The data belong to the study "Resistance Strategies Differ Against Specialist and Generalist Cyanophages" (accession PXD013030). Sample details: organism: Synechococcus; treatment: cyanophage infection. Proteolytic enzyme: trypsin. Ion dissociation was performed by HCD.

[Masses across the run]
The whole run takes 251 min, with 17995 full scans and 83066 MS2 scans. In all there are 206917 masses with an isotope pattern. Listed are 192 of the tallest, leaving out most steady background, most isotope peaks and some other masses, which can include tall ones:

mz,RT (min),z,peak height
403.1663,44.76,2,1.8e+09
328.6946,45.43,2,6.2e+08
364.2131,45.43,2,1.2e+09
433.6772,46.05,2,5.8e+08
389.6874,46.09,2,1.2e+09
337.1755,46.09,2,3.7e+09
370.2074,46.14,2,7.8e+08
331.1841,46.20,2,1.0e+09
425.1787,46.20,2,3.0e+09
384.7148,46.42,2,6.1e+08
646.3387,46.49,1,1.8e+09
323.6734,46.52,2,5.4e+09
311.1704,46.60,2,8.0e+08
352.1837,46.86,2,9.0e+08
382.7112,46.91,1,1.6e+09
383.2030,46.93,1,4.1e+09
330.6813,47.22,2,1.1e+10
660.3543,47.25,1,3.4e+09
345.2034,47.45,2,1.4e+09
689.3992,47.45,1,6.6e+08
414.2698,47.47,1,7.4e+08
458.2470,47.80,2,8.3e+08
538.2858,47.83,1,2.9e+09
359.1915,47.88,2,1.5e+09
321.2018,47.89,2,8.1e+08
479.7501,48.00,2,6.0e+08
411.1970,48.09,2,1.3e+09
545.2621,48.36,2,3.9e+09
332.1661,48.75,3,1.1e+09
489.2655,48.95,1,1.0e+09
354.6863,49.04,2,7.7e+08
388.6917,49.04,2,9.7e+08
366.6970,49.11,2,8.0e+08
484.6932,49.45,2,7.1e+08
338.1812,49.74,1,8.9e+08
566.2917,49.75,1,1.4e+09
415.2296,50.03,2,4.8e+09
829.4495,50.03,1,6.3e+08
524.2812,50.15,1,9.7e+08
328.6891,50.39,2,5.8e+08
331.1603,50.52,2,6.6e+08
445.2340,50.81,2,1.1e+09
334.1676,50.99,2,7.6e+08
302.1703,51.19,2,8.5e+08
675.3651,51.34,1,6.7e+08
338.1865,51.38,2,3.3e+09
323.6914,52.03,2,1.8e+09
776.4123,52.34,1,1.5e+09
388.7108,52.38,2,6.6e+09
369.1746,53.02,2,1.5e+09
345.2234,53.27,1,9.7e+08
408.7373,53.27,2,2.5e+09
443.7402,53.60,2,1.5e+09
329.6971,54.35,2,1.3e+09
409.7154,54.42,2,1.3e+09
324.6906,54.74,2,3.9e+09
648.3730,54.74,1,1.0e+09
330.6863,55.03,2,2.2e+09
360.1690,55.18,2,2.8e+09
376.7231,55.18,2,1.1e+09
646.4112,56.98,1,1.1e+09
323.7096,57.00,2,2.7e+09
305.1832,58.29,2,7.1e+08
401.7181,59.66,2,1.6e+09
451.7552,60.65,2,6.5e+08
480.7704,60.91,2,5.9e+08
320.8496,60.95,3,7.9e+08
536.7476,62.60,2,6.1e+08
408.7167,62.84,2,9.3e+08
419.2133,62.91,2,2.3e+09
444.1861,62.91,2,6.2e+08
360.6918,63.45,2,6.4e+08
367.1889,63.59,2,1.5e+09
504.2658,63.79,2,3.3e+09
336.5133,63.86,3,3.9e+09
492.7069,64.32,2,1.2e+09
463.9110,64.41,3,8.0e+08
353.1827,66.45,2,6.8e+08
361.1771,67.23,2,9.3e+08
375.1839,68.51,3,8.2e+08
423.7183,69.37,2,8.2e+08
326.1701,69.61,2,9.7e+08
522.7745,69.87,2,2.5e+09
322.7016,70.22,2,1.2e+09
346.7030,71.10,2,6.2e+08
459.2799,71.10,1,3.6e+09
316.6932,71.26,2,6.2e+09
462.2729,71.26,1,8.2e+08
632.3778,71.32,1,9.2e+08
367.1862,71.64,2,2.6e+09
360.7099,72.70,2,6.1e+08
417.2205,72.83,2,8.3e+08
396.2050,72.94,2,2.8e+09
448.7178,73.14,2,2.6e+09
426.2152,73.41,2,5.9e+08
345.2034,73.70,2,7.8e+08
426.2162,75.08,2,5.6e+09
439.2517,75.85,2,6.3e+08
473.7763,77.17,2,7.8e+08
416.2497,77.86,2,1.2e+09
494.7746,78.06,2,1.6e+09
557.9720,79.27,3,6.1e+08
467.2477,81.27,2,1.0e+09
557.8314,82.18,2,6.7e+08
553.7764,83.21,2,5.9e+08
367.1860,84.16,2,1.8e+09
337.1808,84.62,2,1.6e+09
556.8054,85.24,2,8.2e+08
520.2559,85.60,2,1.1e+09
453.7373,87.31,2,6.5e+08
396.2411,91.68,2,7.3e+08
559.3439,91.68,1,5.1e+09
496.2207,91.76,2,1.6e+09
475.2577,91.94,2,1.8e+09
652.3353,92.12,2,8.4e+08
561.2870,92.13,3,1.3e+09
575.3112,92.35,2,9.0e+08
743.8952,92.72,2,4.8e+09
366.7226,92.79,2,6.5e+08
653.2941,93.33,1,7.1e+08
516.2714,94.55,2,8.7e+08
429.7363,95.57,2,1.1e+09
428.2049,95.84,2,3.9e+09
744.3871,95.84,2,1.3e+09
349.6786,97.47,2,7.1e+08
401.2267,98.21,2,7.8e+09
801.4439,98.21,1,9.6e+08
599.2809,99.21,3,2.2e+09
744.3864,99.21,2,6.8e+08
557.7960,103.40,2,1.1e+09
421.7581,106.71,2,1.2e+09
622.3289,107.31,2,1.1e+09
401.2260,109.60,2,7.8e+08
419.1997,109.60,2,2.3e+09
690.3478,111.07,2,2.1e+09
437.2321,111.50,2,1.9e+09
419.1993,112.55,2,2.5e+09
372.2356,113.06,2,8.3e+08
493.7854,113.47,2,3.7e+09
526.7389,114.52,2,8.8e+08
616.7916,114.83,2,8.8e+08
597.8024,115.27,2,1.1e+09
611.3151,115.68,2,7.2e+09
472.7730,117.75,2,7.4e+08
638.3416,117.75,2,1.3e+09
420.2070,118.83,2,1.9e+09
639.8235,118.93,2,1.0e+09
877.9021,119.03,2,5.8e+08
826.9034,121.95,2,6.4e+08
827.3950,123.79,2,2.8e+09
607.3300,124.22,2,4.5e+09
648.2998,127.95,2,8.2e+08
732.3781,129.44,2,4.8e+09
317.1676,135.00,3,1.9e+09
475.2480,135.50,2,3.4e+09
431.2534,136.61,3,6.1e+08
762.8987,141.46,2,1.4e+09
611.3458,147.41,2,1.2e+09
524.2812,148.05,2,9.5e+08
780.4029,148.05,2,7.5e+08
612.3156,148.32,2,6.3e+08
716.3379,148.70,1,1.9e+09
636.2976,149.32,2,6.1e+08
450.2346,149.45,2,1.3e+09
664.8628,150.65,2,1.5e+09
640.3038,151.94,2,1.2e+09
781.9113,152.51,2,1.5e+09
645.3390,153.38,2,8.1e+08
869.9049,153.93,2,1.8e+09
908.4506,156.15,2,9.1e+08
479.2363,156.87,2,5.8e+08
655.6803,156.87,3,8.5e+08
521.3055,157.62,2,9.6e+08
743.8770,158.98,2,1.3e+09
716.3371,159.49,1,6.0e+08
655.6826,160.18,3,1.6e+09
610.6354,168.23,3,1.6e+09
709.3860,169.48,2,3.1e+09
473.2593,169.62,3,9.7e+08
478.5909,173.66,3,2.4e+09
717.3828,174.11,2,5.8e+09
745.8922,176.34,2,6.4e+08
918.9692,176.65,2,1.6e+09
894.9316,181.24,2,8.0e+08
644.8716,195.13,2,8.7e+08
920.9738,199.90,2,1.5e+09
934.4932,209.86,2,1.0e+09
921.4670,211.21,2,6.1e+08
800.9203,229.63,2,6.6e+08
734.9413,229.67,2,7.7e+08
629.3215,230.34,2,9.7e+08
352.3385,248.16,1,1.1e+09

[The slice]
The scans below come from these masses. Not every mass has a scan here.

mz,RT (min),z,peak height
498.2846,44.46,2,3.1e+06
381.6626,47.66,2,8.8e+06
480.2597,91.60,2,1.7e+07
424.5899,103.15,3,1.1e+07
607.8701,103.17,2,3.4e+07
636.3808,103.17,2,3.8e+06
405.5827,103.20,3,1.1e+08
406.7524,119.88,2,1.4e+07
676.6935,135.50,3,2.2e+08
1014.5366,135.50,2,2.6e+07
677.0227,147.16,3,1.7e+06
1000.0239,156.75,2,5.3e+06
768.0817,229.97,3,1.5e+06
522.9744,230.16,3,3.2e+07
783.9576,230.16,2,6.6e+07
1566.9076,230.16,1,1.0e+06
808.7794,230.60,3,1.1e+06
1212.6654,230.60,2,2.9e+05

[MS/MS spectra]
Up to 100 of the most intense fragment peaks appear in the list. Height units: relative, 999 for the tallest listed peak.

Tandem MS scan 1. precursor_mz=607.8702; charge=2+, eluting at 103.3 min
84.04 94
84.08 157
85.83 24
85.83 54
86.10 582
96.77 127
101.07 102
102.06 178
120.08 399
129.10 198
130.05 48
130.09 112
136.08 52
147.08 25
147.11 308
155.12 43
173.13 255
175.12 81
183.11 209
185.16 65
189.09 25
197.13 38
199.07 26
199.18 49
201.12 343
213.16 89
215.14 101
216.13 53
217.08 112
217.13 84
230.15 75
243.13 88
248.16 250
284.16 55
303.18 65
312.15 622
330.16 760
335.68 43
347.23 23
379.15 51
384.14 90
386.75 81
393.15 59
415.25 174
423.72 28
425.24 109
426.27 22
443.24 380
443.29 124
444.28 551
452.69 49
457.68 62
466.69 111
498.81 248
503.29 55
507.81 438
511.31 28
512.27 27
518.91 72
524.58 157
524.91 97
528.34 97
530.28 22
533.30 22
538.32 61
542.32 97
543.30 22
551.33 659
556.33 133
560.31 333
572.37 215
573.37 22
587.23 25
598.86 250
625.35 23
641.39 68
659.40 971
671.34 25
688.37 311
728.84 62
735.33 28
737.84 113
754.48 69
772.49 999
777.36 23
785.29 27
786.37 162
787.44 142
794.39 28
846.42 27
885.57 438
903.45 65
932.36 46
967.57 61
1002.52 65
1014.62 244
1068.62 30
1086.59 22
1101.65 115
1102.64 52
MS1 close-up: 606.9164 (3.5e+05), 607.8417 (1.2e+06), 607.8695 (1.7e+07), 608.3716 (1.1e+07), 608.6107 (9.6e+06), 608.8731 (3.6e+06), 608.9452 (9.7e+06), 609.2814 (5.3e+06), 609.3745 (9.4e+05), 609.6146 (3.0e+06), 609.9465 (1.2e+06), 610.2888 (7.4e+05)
Fragment annotation: y1 +K (147.11) | y2 +T (248.16) | y3 +V (347.23) | y4 +P (444.28) | y5 +K (572.37) | y6 +S (659.40) | y7 +L (772.49) | y7 2+ (386.75) | y8 +L (885.57) | y8 2+ (443.29) | y9 +E (1014.62) | y9 2+ (507.81) | y10 +S (1101.65) | y10 2+ (551.33) | b2 +LS (201.12) | b3 +E (330.16) | b5 +LL (556.33) | b9 (967.57) | b10 +T (1068.62) | y1-H2O (129.10) | y1-NH3 (130.09) | y2-H2O (230.15) | y4-H2O (426.27) | y6-H2O (641.39) | y7-H2O (754.48) | y9-H2O 2+ (498.81) | y10-H2O 2+ (542.32) | b2-H2O (183.11) | b3-H2O (312.15) | b4-H2O (425.24) | b5-H2O (538.32) | b6-H2O (625.35) | a2 (173.13) | a5 (528.34) | p-H2O 2+ (598.86) | internal-SE-CO (189.09) | internal-PV (197.13) | internal-SE-H2O (199.07) | internal-EL-CO (215.14) | internal-SK (216.13) | internal-SE (217.08) | internal-EL (243.13) | imm. E-H2O (84.04) | imm. K-NH3 (84.08) | imm. L/I (86.10) | imm. E (102.06)
Suggested sequence: LSELLSKPVTK [near certain]

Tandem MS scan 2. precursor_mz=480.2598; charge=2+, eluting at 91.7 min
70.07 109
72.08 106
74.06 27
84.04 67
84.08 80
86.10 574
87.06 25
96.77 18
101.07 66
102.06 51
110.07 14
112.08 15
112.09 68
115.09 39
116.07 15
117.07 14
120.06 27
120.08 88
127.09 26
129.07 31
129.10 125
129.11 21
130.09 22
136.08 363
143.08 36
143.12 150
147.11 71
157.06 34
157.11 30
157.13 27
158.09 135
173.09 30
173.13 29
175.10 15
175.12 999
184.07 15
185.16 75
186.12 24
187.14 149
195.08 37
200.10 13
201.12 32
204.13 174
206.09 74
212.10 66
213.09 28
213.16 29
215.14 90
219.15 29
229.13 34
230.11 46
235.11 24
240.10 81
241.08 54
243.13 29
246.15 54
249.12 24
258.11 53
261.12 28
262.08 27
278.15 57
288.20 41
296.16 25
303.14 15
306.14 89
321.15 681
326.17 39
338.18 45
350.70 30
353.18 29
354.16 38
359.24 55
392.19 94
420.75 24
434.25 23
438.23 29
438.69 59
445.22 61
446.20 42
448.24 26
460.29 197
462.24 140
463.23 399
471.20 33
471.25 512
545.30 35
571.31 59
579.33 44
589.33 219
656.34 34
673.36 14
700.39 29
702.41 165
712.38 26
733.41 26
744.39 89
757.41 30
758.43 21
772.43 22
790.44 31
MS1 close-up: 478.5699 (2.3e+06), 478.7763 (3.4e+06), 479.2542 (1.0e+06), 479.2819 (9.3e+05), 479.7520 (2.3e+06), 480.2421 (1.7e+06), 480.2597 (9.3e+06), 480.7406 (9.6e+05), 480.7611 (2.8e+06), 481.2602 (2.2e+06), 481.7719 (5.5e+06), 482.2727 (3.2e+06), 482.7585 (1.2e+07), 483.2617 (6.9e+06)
Fragment annotation: y1 +R (175.12) | y2 +A (246.15) | y3 +L (359.24) | y4 +T (460.29) | y5 +E (589.33) | y6 +I (702.41) | b2 +QE (258.11) | y1-H2O (157.11) | y1-NH3 (158.09) | y2-NH3 (229.13) | y5-H2O (571.31) | b2-H2O (240.10) | b2-NH3 (241.08) | b3-H2O (353.18) | b3-NH3 (354.16) | a1 (101.07) | a2 (230.11) | p-H2O 2+ (471.25) | imm. T (74.06) | imm. E-H2O (84.04) | imm. L/I (86.10) | imm. E (102.06) | imm. R-NH3 (112.09) | imm. R (129.11)
Suggested sequence: QEIETLAR [near certain]

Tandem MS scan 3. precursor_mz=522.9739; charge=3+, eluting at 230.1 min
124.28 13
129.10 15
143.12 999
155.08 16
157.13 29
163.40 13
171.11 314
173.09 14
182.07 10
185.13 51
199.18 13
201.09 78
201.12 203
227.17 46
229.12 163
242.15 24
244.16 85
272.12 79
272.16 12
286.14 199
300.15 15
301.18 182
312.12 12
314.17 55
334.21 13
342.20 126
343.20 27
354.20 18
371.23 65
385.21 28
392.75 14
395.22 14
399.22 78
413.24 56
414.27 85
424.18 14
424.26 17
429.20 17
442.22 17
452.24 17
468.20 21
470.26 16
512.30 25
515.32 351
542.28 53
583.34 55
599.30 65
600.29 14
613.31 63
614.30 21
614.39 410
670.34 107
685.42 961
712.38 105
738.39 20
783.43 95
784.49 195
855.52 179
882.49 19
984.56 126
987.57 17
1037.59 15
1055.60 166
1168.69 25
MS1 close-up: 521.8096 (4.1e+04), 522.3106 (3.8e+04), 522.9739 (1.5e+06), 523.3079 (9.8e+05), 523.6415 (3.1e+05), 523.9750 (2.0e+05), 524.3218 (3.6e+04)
Fragment annotation: y2 +PK (244.16) | y3 +G (301.18) | y4 +L (414.27) | y5 +T (515.32) | y6 +V (614.39) | y7 +A (685.42) | y8 +V (784.49) | y8 2+ (392.75) | y9 +A (855.52) | y10 +E (984.56) | y11 +A (1055.60) | y12 +L (1168.69) | b2 +GI (171.11) | b3 +D (286.14) | b4 +I (399.22) | b5 +L (512.30) | b6 +A (583.34) | b7 +E (712.38) | b8 +A (783.43) | b9 +V (882.49) | y1-H2O (129.10) | y7-H2O 2+ (334.21) | y11-H2O (1037.59) | a2 (143.12) | a4 (371.23) | internal-GP (155.08) | internal-LA-CO (157.13) | internal-AE-CO (173.09) | internal-LA (185.13) | internal-IL-CO (199.18) | internal-AE (201.09) | internal-VT (201.12) | internal-IL (227.17) | internal-ID (229.12) | internal-AVA (242.15) | internal-AEA (272.12) | internal-AVT (272.16) | internal-EAV (300.15) | internal-LAE (314.17) | internal-IDI (342.20) | internal-LAEA (385.21) | internal-DILA (413.24)
Suggested sequence: GIDILAEAVAVTLGPK [near certain]

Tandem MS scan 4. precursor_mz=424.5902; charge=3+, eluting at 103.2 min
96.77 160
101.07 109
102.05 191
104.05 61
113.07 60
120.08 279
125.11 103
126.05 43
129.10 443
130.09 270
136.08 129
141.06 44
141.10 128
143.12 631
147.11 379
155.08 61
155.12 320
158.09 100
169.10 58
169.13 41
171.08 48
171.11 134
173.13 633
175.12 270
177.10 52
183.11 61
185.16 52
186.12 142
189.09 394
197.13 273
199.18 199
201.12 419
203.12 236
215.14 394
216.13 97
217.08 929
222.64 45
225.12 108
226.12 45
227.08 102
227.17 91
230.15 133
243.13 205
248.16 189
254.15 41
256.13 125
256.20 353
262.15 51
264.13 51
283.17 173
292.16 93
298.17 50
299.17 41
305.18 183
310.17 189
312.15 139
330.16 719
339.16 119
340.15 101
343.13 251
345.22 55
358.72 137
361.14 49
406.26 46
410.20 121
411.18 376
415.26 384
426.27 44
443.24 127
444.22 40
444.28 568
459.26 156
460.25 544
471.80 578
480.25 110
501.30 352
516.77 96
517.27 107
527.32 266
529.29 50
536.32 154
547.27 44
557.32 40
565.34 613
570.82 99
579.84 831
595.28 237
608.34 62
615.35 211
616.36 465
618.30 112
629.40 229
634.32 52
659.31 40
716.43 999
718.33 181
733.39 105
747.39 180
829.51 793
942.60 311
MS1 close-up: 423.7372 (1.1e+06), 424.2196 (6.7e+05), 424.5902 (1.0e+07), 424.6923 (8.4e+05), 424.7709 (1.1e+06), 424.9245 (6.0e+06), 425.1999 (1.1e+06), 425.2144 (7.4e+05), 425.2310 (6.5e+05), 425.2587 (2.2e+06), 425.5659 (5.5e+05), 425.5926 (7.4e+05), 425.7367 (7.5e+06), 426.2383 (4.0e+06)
Relative to scan 1, the neutral mass is about 57.02 Da heavier. Shared peaks include that scan's b2, b3, y1, y2 and y4. Shifted by that mass, divided by the ion's charge: scan 1's y5 to 629.40, y6 to 716.43, y7 to 829.51, y7 2+ to 415.26, y8 to 942.60.
Fragment annotation: y1 +K (147.11) | y2 +T (248.16) | y4 +PV (444.28) | y4 2+ (222.64) | y5 +K(cam) (629.40) | y6 +S (716.43) | y6 2+ (358.72) | y7 +L (829.51) | y7 2+ (415.26) | y8 +L (942.60) | y8 2+ (471.80) | y9 2+ +E (536.32) | y10 2+ +S (579.84) | b2 +LS (201.12) | b3 +E (330.16) | b4 +L (443.24) | y1-H2O (129.10) | y1-NH3 (130.09) | y2-H2O (230.15) | y4-H2O (426.27) | y7-H2O 2+ (406.26) | y9-H2O 2+ (527.32) | b2-H2O (183.11) | b3-H2O (312.15) | a2 (173.13) | internal-PVT (298.17) | imm. E (102.05)
Suggested sequence: LSELLSK(cam)PVTK [very likely]

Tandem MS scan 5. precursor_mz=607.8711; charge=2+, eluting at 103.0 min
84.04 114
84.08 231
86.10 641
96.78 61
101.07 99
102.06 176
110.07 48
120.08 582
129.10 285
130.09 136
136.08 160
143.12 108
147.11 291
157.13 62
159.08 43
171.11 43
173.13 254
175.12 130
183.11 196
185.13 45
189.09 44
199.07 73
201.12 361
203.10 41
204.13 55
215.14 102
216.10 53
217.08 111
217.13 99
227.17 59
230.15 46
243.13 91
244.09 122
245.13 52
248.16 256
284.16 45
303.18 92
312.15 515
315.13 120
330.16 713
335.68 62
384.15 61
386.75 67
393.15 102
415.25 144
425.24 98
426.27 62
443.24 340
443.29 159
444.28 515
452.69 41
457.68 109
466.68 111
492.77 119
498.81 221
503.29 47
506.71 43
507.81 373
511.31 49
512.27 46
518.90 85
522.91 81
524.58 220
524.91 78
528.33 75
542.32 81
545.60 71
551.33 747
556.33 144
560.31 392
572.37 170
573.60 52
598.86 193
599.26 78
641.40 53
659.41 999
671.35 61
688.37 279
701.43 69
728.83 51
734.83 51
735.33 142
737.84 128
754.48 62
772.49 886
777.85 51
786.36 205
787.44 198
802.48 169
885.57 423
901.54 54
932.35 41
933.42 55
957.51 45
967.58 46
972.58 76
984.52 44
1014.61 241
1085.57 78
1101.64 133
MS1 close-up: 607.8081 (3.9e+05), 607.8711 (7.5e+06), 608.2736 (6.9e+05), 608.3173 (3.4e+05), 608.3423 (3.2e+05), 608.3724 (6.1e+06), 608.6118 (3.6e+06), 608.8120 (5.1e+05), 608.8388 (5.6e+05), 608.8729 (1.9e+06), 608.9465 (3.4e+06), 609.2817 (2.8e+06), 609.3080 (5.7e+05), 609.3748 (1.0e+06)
The same precursor as scan 1 and at about the same time. The peaks in common include that scan's y7, y7 2+, y8, y8 2+, y9, y9 2+, y10 and y10 2+.
Fragment annotation: y1 +K (147.11) | y2 +T (248.16) | y4 +PV (444.28) | y5 +K (572.37) | y6 +S (659.41) | y7 +L (772.49) | y7 2+ (386.75) | y8 +L (885.57) | y8 2+ (443.29) | y9 +E (1014.61) | y9 2+ (507.81) | y10 +S (1101.64) | y10 2+ (551.33) | b2 +LS (201.12) | b3 +E (330.16) | b5 +LL (556.33) | b9 (967.58) | y1-H2O (129.10) | y1-NH3 (130.09) | y2-H2O (230.15) | y4-H2O (426.27) | y6-H2O (641.40) | y7-H2O (754.48) | y9-H2O 2+ (498.81) | y10-H2O 2+ (542.32) | b2-H2O (183.11) | b3-H2O (312.15) | b4-H2O (425.24) | a2 (173.13) | p-H2O 2+ (598.86) | internal-SE-CO (189.09) | internal-SE-H2O (199.07) | internal-EL-CO (215.14) | internal-SE (217.08) | internal-LL (227.17) | internal-EL (243.13) | imm. E-H2O (84.04) | imm. K-NH3 (84.08) | imm. L/I (86.10) | imm. E (102.06)
Suggested sequence: LSELLSKPVTK [near certain]

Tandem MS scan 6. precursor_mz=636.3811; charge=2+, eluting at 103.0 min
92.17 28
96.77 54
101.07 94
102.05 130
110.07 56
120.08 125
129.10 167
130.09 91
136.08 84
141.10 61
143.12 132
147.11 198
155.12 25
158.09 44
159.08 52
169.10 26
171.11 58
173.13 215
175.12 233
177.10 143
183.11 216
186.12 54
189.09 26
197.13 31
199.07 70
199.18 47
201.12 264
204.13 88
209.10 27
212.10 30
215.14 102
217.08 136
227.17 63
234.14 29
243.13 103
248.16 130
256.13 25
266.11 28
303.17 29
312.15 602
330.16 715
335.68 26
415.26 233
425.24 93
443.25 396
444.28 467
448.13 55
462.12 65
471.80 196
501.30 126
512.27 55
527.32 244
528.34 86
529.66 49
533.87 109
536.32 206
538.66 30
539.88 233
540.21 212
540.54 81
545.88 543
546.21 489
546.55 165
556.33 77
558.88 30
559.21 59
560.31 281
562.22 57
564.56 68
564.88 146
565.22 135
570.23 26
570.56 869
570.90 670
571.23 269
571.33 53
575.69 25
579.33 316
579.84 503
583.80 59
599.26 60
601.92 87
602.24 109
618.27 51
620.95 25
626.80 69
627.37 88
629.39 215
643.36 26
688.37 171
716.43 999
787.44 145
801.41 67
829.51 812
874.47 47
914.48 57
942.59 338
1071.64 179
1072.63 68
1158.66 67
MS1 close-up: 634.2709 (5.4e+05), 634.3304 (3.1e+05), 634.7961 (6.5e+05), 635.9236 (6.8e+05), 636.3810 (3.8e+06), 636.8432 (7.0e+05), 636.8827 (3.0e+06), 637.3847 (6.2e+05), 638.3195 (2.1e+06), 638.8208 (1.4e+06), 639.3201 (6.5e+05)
Same neutral mass as scan 4, at another charge and at about the same time. The peaks in common include scan 4's y5, y6, y7, y7 2+, y8, y8 2+, y9 2+ and y10 2+.
Fragment annotation: y1 +K (147.11) | y2 +T (248.16) | y4 +PV (444.28) | y5 +K(cam) (629.39) | y6 +S (716.43) | y7 +L (829.51) | y7 2+ (415.26) | y8 +L (942.59) | y8 2+ (471.80) | y9 +E (1071.64) | y9 2+ (536.32) | y10 +S (1158.66) | y10 2+ (579.84) | b2 +LS (201.12) | b3 +E (330.16) | b4 +L (443.25) | b5 +L (556.33) | b6 +S (643.36) | y1-H2O (129.10) | y1-NH3 (130.09) | y9-H2O 2+ (527.32) | y10-NH3 2+ (571.33) | b2-H2O (183.11) | b3-H2O (312.15) | b4-H2O (425.24) | a2 (173.13) | a5 (528.34) | p-H2O 2+ (627.37) | internal-SE-CO (189.09) | internal-PV (197.13) | internal-SE-H2O (199.07) | internal-LL-CO (199.18) | internal-EL-CO (215.14) | internal-SE (217.08) | internal-LL (227.17) | internal-EL (243.13) | imm. E (102.05)
Suggested sequence: LSELLSK(cam)PVTK [likely]

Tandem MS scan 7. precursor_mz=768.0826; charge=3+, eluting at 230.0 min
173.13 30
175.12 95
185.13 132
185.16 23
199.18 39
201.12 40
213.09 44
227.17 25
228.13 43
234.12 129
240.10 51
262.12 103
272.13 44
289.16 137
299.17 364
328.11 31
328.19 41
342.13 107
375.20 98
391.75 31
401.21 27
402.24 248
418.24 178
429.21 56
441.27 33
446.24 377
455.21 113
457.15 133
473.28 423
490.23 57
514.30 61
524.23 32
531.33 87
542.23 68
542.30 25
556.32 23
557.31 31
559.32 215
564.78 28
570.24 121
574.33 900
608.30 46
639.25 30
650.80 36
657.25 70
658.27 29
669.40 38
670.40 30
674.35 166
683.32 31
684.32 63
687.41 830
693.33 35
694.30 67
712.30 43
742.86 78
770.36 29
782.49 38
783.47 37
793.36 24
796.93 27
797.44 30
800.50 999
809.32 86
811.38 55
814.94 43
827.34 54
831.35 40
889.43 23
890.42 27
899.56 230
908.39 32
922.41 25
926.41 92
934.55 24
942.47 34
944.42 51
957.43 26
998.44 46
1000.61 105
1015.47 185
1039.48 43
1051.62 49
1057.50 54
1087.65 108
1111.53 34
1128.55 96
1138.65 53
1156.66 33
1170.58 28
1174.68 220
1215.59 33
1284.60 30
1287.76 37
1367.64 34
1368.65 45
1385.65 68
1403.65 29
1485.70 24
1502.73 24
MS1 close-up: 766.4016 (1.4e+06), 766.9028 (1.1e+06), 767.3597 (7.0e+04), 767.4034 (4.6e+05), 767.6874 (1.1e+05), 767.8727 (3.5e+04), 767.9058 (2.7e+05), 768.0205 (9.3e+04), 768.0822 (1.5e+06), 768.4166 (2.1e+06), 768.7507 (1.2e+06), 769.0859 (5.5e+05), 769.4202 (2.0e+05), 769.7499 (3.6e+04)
Fragment annotation: none
Suggested sequence: unassigned

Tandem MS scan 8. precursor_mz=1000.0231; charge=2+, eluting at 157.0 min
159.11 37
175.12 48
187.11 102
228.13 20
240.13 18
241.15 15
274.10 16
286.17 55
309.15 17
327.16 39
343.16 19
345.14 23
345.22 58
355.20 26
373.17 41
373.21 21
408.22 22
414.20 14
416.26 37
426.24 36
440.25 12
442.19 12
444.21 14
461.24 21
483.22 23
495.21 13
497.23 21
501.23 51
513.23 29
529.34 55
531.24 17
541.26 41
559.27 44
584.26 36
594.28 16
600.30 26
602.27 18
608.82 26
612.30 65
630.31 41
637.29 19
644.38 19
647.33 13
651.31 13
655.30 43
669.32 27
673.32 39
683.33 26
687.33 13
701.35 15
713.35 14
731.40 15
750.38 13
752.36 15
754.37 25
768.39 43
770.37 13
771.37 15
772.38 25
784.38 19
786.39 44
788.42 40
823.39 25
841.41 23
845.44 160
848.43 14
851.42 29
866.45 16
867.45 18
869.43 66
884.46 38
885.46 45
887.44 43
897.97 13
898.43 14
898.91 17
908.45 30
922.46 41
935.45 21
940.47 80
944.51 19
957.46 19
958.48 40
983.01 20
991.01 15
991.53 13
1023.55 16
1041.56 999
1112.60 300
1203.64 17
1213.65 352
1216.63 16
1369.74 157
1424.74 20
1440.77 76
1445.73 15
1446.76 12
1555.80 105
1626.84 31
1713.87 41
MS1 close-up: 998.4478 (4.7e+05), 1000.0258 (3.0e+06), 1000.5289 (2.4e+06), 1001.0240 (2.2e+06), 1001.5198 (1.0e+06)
Fragment annotation: y1 +R (175.12) | y3 +GL (345.22) | y4 +A (416.26) | y5 +L (529.34) | y6 +D (644.38) | y7 +S (731.40) | y8 +G (788.42) | y9 +G (845.44) | y10 +V (944.51) | y11 +P (1041.56) | y12 +A (1112.60) | y13 +T (1213.65) | y14 +K(fo) (1369.74) | y15 +A (1440.77) | y16 +D (1555.80) | y17 +A (1626.84) | y18 +S (1713.87) | b2 +SV (187.11) | b3 +V (286.17) | b4 +S (373.21) | b6 +AD (559.27) | b7 +A (630.31) | b8 +K(fo) (786.39) | b9 +T (887.44) | b10 +A (958.48) | y11-H2O (1023.55) | y18-H2O 2+ (848.43) | y19-H2O 2+ (897.97) | b4-H2O (355.20) | b6-H2O (541.26) | b7-H2O (612.30) | b8-H2O (768.39) | b9-H2O (869.43) | b10-H2O (940.47) | a2 (159.11) | p-H2O 2+ (991.01) | internal-AK(fo) (228.13) | internal-SAD (274.10) | internal-DAK(fo) (343.16) | internal-SADA (345.14) | internal-VSAD (373.17) | internal-ADAK(fo) (414.20) | internal-DAK(fo)T (444.21) | internal-PVGGSD (513.23)
Suggested sequence: SVVSADAK(fo)TAPVGGSDLAGLR [very likely]

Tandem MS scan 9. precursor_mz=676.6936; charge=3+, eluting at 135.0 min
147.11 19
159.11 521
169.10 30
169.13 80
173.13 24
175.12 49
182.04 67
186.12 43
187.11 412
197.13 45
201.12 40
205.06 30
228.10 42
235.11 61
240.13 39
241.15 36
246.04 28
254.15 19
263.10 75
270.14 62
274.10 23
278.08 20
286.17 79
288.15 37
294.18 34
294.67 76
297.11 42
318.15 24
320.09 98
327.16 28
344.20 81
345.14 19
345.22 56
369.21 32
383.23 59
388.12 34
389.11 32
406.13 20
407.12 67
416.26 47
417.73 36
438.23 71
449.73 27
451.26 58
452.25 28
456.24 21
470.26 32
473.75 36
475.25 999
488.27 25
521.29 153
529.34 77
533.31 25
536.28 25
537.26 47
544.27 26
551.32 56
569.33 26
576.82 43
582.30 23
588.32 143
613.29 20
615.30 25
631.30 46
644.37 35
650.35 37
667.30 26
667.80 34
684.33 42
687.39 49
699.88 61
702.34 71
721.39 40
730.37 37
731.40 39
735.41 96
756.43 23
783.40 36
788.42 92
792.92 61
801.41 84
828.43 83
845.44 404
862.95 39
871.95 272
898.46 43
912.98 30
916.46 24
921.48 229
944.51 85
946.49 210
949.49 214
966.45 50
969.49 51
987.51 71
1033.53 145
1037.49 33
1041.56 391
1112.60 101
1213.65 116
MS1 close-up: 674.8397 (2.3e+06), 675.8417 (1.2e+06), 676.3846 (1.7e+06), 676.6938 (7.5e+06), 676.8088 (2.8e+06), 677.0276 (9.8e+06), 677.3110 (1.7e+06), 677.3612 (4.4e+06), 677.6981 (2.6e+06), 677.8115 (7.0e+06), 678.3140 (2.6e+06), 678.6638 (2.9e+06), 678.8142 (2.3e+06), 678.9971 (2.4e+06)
Compared with scan 8, the neutral mass is about 29.03 Da heavier. Shared peaks include scan 8's y6, y7, y8, y9, y10, y11, y12 and y13. Moved by the same mass: scan 8's b9 to 916.46, b10 to 987.51.
Fragment annotation: y1 +R (175.12) | y3 +GL (345.22) | y4 +A (416.26) | y5 +L (529.34) | y6 +D (644.37) | y7 +S (731.40) | y8 +G (788.42) | y9 +G (845.44) | y10 +V (944.51) | y11 +P (1041.56) | y11 2+ (521.29) | y12 +A (1112.60) | y13 +T (1213.65) | y14 2+ +K(cam) (699.88) | y15 2+ +A (735.41) | y16 2+ +D (792.92) | y17 2+ +A (828.43) | y18 2+ +S (871.95) | y19 2+ +V (921.48) | b2 +SV (187.11) | b3 +V (286.17) | b9 (916.46) | b10 +A (987.51) | y18-H2O 2+ (862.95) | y19-NH3 2+ (912.98) | b2-H2O (169.10) | b9-H2O (898.46) | b9-H2O 2+ (449.73) | b10-H2O (969.49) | a2 (159.11) | internal-PV-CO (169.13) | internal-PV (197.13) | internal-PVG (254.15) | internal-TAP (270.14) | internal-SAD (274.10) | internal-SADA (345.14) | internal-TAPV (369.21)
Suggested sequence: SVVSADAK(cam)TAPVGGSDLAGLR [very likely]

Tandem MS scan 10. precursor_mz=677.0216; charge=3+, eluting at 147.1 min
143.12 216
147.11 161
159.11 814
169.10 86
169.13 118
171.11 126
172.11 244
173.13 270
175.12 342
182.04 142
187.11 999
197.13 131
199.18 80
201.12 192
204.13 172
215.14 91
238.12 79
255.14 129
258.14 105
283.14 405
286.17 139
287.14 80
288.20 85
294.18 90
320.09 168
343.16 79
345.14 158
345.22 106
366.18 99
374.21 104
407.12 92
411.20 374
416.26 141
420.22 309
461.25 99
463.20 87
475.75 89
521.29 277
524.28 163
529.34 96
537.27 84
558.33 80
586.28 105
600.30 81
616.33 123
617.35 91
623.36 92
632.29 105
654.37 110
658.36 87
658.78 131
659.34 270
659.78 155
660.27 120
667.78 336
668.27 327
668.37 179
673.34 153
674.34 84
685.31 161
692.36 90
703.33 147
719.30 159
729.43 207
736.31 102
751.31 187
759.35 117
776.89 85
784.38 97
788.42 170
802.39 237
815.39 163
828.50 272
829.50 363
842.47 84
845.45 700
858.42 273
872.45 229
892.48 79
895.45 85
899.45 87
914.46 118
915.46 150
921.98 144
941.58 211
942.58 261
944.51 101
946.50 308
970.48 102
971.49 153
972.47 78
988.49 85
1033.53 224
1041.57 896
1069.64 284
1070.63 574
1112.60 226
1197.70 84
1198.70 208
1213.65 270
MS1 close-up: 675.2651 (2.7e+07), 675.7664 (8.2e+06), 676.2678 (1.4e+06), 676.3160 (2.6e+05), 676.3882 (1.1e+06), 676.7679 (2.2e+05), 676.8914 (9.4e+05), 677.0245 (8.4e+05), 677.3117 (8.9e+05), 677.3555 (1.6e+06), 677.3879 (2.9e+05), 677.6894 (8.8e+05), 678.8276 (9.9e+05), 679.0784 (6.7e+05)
Against scan 9, the neutral mass is about 0.98 Da heavier. The peaks in common include scan 9's y5, y8, y9, y10, y11, y11 2+, y12 and y13. Shifted by that mass, divided by the ion's charge: that scan's b10 to 988.49, y18 2+ to 872.45, y19 2+ to 921.98.
Fragment annotation: y1 +R (175.12) | y2 +L (288.20) | y3 +G (345.22) | y4 +A (416.26) | y5 +L (529.34) | y8 +GSD (788.42) | y9 +G (845.45) | y10 +V (944.51) | y11 +P (1041.57) | y11 2+ (521.29) | y12 +A (1112.60) | y13 +T (1213.65) | y18 2+ (872.45) | y19 2+ +V (921.98) | b2 +SV (187.11) | b3 +V (286.17) | b10 (988.49) | b2-H2O (169.10) | b9-H2O (899.45) | b10-H2O (970.48) | a2 (159.11) | internal-VSA (258.14) | internal-SADA (345.14)
Suggested sequence: SVVSADAK(cm)TAPVGGSDLAGLR [likely]

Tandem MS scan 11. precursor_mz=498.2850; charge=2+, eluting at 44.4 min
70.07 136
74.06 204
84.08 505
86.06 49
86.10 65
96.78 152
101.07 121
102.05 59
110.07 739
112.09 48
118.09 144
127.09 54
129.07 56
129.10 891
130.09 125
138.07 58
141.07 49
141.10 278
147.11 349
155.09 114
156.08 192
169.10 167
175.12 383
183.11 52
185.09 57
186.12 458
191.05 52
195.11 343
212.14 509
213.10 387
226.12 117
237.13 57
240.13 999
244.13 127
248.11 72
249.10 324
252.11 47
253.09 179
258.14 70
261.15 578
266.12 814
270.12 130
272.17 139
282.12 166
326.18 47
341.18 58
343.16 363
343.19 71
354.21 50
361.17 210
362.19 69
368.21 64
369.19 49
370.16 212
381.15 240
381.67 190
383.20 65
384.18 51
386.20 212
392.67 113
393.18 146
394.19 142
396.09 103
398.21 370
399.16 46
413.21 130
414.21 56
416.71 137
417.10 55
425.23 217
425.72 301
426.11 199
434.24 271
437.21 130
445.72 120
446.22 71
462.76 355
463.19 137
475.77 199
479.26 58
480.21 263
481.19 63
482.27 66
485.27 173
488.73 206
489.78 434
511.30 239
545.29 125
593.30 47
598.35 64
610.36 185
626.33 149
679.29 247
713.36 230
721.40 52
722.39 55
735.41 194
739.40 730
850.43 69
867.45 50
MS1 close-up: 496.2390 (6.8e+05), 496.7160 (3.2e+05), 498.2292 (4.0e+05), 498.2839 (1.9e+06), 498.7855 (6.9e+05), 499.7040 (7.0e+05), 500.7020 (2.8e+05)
Fragment annotation: y1 +K (147.11) | y2 +N (261.15) | y3 +H (398.21) | y4 +L (511.30) | y5 +V (610.36) | y6 +E (739.40) | y7 2+ +K(cam) (462.76) | b3 +AK(cam)E (386.20) | b4 +V (485.27) | b5 +L (598.35) | b6 +H (735.41) | b6 2+ (368.21) | b7 2+ +N (425.23) | y1-H2O (129.10) | y1-NH3 (130.09) | y2-NH3 (244.13) | y6-H2O (721.40) | y6-NH3 (722.39) | b2-NH3 (240.13) | b7-NH3 2+ (416.71) | p-NH3 2+ (489.78) | internal-EVLH (479.26) | imm. K-NH3 (84.08) | imm. L/I (86.10) | imm. E (102.05) | imm. H (110.07)
Suggested sequence: AK(cam)EVLHNK [toss-up]; alternatively (cam)-AKEVLHNK [long shot]; alternatively (cam)-AKEVIHNK [long shot]

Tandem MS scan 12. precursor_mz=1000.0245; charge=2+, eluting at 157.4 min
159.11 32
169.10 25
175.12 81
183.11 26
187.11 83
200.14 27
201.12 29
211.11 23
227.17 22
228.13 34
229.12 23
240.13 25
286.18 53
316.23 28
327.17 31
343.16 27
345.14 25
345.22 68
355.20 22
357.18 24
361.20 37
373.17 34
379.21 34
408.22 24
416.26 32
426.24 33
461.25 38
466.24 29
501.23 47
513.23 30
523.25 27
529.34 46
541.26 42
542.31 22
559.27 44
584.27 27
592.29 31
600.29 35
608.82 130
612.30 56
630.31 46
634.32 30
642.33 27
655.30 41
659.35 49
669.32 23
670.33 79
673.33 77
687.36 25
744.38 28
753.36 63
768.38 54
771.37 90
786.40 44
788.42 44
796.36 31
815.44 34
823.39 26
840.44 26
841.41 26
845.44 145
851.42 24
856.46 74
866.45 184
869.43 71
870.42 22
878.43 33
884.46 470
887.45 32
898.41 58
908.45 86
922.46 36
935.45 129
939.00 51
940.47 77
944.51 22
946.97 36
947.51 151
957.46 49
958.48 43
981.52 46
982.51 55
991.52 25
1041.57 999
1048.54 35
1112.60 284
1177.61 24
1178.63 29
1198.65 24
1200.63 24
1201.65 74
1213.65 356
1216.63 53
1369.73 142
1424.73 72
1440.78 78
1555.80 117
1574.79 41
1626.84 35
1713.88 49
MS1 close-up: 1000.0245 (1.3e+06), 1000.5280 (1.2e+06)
Same precursor as scan 8 and at about the same time. Shared peaks include scan 8's y11, y12, y13, y14, y15, y16, y17 and y18.
Fragment annotation: y1 +R (175.12) | y3 +GL (345.22) | y4 +A (416.26) | y5 +L (529.34) | y8 +GSD (788.42) | y9 +G (845.44) | y10 +V (944.51) | y11 +P (1041.57) | y12 +A (1112.60) | y13 +T (1213.65) | y14 +K(fo) (1369.73) | y15 +A (1440.78) | y16 +D (1555.80) | y17 +A (1626.84) | y18 +S (1713.88) | b2 +SV (187.11) | b3 +V (286.18) | b6 +SAD (559.27) | b7 +A (630.31) | b8 +K(fo) (786.40) | b9 +T (887.45) | b10 +A (958.48) | b2-H2O (169.10) | b4-H2O (355.20) | b6-H2O (541.26) | b7-H2O (612.30) | b8-H2O (768.38) | b9-H2O (869.43) | b9-NH3 (870.42) | b10-H2O (940.47) | a2 (159.11) | internal-AK(fo)-CO (200.14) | internal-DL-CO (201.12) | internal-AK(fo) (228.13) | internal-DL (229.12) | internal-DAK(fo) (343.16) | internal-SADA (345.14) | internal-DLAG (357.18) | internal-VSAD (373.17) | internal-PVGGSD (513.23)
Suggested sequence: SVVSADAK(fo)TAPVGGSDLAGLR [very likely]

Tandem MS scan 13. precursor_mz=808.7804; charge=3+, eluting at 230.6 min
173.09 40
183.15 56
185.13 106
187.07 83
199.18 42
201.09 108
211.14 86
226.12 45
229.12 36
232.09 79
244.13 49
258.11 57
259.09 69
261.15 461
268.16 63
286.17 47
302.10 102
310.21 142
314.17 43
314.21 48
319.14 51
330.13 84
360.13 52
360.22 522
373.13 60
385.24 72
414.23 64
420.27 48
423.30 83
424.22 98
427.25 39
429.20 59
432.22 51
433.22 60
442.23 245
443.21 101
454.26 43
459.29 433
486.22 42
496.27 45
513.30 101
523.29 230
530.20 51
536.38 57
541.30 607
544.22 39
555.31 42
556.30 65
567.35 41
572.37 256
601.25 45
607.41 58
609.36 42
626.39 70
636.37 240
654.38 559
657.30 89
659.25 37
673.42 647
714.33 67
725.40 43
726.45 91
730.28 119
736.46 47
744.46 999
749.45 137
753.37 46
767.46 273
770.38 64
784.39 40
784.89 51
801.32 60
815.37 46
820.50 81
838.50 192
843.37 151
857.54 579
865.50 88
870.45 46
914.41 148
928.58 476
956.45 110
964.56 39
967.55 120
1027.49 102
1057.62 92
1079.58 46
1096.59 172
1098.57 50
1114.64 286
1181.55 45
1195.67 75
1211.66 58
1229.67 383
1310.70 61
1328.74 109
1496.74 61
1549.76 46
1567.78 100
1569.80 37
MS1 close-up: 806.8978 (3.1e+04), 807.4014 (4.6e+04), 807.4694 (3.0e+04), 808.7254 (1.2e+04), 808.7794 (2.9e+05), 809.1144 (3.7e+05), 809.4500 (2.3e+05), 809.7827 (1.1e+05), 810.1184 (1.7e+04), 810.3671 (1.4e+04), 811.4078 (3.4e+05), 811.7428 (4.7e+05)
Fragment annotation: y2 +NK (261.15) | y3 +V (360.22) | y4 +V (459.29) | y5 +L (572.37) | y6 +T (673.42) | y7 +A (744.46) | y8 +L (857.54) | y9 +A (928.58) | y10 +E (1057.62) | y11 +G (1114.64) | y12 +D (1229.67) | y13 +V (1328.74) | b3 +SGS (232.09) | b5 +PL (442.23) | b6 +V (541.30) | b7 +I (654.38) | b8 +L (767.46) | b9 +A (838.50) | b10 +E (967.55) | b11 +E (1096.59) | b15 (1496.74) | b16 +A (1567.78) | y2-NH3 (244.13) | y7-H2O (726.45) | y8-H2O 2+ (420.27) | y12-H2O (1211.66) | y15-NH3 (1569.80) | b5-H2O (424.22) | b6-H2O (523.29) | b7-H2O (636.37) | b8-H2O (749.45) | b9-H2O (820.50) | b16-H2O (1549.76) | a5 (414.23) | a6 (513.30) | internal-AT (173.09) | internal-PL-CO (183.15) | internal-LA (185.13) | internal-GE (187.07) | internal-AE (201.09) | internal-PL (211.14) | internal-EV (229.12) | internal-GEA (258.11) | internal-EE (259.09) | internal-LAT-H2O (268.16) | internal-LAT (286.17) | internal-DGE (302.10) | internal-PLV (310.21) | internal-LAE (314.17) | internal-TLV (314.21) | internal-AEE (330.13) | internal-DGEA (373.13) | internal-ATLV (385.24) | internal-PLVI (423.30) | internal-ILAE (427.25) | internal-AEEV (429.20) | internal-LAEE (443.21) | internal-PLVIL (536.38) | internal-PLVILA (607.41)
Suggested sequence: SGSPLVILAEEVDGEALATLVVNK [near certain]

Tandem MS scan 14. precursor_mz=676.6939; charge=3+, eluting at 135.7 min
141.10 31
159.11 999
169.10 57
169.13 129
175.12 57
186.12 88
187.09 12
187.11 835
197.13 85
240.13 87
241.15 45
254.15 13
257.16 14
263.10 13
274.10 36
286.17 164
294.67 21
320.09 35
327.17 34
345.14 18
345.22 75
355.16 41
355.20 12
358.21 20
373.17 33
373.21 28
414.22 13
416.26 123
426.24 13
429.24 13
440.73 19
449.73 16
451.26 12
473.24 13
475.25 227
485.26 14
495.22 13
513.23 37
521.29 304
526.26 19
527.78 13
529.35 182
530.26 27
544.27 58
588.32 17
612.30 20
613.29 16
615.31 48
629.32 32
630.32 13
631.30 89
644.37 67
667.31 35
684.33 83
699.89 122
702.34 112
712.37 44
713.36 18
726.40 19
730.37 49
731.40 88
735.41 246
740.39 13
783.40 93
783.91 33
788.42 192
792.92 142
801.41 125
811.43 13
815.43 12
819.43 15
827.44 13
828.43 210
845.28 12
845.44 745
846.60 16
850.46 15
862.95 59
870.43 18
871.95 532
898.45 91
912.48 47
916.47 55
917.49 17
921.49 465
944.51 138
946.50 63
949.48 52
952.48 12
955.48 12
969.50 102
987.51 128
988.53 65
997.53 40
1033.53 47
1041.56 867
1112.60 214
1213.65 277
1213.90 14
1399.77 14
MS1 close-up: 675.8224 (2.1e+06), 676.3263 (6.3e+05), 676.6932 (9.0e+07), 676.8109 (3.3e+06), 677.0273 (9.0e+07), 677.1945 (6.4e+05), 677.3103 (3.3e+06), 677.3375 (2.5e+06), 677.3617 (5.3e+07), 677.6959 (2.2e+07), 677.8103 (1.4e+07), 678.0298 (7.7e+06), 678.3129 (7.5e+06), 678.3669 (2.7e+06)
Same precursor as scan 9. The peaks in common include scan 9's y12, y13, y14 2+, y15 2+, y16 2+, y17 2+, y18 2+ and y19 2+.
Fragment annotation: y1 +R (175.12) | y3 +GL (345.22) | y4 +A (416.26) | y5 +L (529.35) | y6 +D (644.37) | y7 +S (731.40) | y8 +G (788.42) | y9 +G (845.44) | y10 +V (944.51) | y11 +P (1041.56) | y11 2+ (521.29) | y12 +A (1112.60) | y13 +T (1213.65) | y14 2+ +K(cam) (699.89) | y15 2+ +A (735.41) | y16 2+ +D (792.92) | y17 2+ +A (828.43) | y18 2+ +S (871.95) | y19 2+ +V (921.49) | b2 +SV (187.11) | b3 +V (286.17) | b8 (815.43) | b9 +T (916.47) | b10 +A (987.51) | y9-H2O 2+ (414.22) | y15-H2O 2+ (726.40) | y16-H2O 2+ (783.91) | y17-H2O 2+ (819.43) | y18-H2O 2+ (862.95) | y19-H2O 2+ (912.48) | b2-H2O (169.10) | b4-H2O (355.20) | b9-H2O (898.45) | b9-H2O 2+ (449.73) | b10-H2O (969.50) | a2 (159.11) | internal-PV-CO (169.13) | internal-PV (197.13) | internal-PVG (254.15) | internal-AK(cam) (257.16) | internal-SAD (274.10) | internal-SADA (345.14) | internal-AK(cam)T (358.21) | internal-VSAD (373.17) | internal-AK(cam)TA (429.24) | internal-DAK(cam)T (473.24) | internal-PVGGSD (513.23)
Suggested sequence: SVVSADAK(cam)TAPVGGSDLAGLR [very likely]

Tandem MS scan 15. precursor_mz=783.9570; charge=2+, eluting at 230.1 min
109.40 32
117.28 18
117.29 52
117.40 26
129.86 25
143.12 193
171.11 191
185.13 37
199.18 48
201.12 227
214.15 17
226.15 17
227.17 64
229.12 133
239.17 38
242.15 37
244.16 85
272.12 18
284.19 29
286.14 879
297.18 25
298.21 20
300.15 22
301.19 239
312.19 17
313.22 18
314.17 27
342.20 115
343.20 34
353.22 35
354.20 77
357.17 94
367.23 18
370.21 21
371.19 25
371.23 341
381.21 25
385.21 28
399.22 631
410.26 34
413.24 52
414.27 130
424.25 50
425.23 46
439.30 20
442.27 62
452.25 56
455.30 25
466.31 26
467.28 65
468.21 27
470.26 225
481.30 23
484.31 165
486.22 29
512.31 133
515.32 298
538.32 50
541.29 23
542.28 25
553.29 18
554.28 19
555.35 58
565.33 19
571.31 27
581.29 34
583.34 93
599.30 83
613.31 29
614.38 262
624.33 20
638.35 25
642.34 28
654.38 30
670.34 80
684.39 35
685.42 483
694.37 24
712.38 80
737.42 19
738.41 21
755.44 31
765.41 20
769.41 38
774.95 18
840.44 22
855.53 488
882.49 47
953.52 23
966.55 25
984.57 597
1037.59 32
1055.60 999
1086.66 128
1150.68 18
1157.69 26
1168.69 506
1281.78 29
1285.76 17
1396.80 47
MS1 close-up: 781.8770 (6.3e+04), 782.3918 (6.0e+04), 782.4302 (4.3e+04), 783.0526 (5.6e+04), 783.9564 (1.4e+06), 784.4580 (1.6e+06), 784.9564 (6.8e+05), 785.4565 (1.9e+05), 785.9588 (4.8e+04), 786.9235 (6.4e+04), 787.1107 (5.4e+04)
The same neutral mass as scan 3, in a different charge state and at about the same time. Recurring here: scan 3's y4, y5, y6, y7, y9, y10, y11 and y12.
Fragment annotation: y2 +PK (244.16) | y3 +G (301.19) | y4 +L (414.27) | y5 +T (515.32) | y6 +V (614.38) | y7 +A (685.42) | y9 +AV (855.53) | y10 +E (984.57) | y11 +A (1055.60) | y12 +L (1168.69) | y13 +I (1281.78) | y14 +D (1396.80) | b2 +GI (171.11) | b3 +D (286.14) | b4 +I (399.22) | b5 +L (512.31) | b6 +A (583.34) | b7 +E (712.38) | b9 +AV (882.49) | b10 +A (953.52) | y2-H2O (226.15) | y10-H2O (966.55) | y11-H2O (1037.59) | y12-H2O (1150.68) | b4-H2O (381.21) | b6-H2O (565.33) | b7-H2O (694.37) | b8-H2O (765.41) | a2 (143.12) | a4 (371.23) | a7 (684.39) | p-H2O 2+ (774.95) | internal-LA (185.13) | internal-IL-CO (199.18) | internal-VT (201.12) | internal-IL (227.17) | internal-ID (229.12) | internal-AVA (242.15) | internal-AEA (272.12) | internal-ILA (298.21) | internal-EAV (300.15) | internal-LAE (314.17) | internal-IDI (342.20) | internal-AEAV (371.19) | internal-LAEA (385.21) | internal-DILA (413.24)
Suggested sequence: GIDILAEAVAVTLGPK [near certain]

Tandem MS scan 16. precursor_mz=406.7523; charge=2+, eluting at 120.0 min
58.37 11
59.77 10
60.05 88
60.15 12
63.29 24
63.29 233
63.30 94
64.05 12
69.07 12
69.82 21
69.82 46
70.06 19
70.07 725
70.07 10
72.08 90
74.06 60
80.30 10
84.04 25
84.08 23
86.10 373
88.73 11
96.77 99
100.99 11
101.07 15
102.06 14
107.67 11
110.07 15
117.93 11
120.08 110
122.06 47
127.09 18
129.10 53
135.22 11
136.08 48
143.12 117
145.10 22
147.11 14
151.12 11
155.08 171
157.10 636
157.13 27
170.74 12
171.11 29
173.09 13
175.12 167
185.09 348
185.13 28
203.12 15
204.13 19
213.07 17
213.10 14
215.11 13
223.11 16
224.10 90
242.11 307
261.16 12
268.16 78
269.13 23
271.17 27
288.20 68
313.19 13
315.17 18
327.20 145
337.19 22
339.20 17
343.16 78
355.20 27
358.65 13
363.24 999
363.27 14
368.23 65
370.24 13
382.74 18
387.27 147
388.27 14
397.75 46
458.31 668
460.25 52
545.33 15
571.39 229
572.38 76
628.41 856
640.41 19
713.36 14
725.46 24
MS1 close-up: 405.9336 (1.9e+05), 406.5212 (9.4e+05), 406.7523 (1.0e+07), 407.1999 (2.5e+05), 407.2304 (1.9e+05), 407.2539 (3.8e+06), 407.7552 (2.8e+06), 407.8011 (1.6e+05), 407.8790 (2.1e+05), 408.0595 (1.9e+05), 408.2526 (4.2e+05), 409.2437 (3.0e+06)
Fragment annotation: y1 +R (175.12) | y2 +L (288.20) | y3 +V (387.27) | y4 +A (458.31) | y5 +L (571.39) | y6 +G (628.41) | y7 +P (725.46) | y7 2+ (363.24) | b2 +SP (185.09) | b3 +G (242.11) | b4 +L (355.20) | y2-NH3 (271.17) | y3-NH3 (370.24) | b3-H2O (224.10) | b4-H2O (337.19) | a1 (60.05) | a2 (157.10) | a4 (327.20) | p-H2O 2+ (397.75) | internal-PG-CO (127.09) | internal-GL-CO (143.12) | internal-PG (155.08) | internal-LA-CO (157.13) | internal-GL (171.11) | internal-LA (185.13) | internal-PGL (268.16) | internal-PGLA (339.20) | imm. P (70.07) | imm. V (72.08) | imm. L/I (86.10)
Suggested sequence: SPGLAVLR [near certain]

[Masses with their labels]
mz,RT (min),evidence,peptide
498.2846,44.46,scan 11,AK(cam)EVLHNK (only a guess)
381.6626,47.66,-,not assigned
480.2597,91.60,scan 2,QEIETLAR
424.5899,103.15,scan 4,LSELLSK(cam)PVTK
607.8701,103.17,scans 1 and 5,LSELLSKPVTK
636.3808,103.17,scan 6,LSELLSK(cam)PVTK (uncertain)
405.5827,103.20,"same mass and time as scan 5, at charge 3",LSELLSKPVTK
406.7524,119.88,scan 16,SPGLAVLR
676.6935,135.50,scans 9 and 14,SVVSADAK(cam)TAPVGGSDLAGLR
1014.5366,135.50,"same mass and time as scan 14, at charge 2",SVVSADAK(cam)TAPVGGSDLAGLR
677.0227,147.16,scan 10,SVVSADAK(cm)TAPVGGSDLAGLR (uncertain)
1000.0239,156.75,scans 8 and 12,SVVSADAK(fo)TAPVGGSDLAGLR
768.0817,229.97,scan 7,not assigned
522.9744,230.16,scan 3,GIDILAEAVAVTLGPK
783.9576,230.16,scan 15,GIDILAEAVAVTLGPK
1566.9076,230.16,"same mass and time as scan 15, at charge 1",GIDILAEAVAVTLGPK
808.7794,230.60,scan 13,SGSPLVILAEEVDGEALATLVVNK
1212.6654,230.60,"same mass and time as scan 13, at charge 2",SGSPLVILAEEVDGEALATLVVNK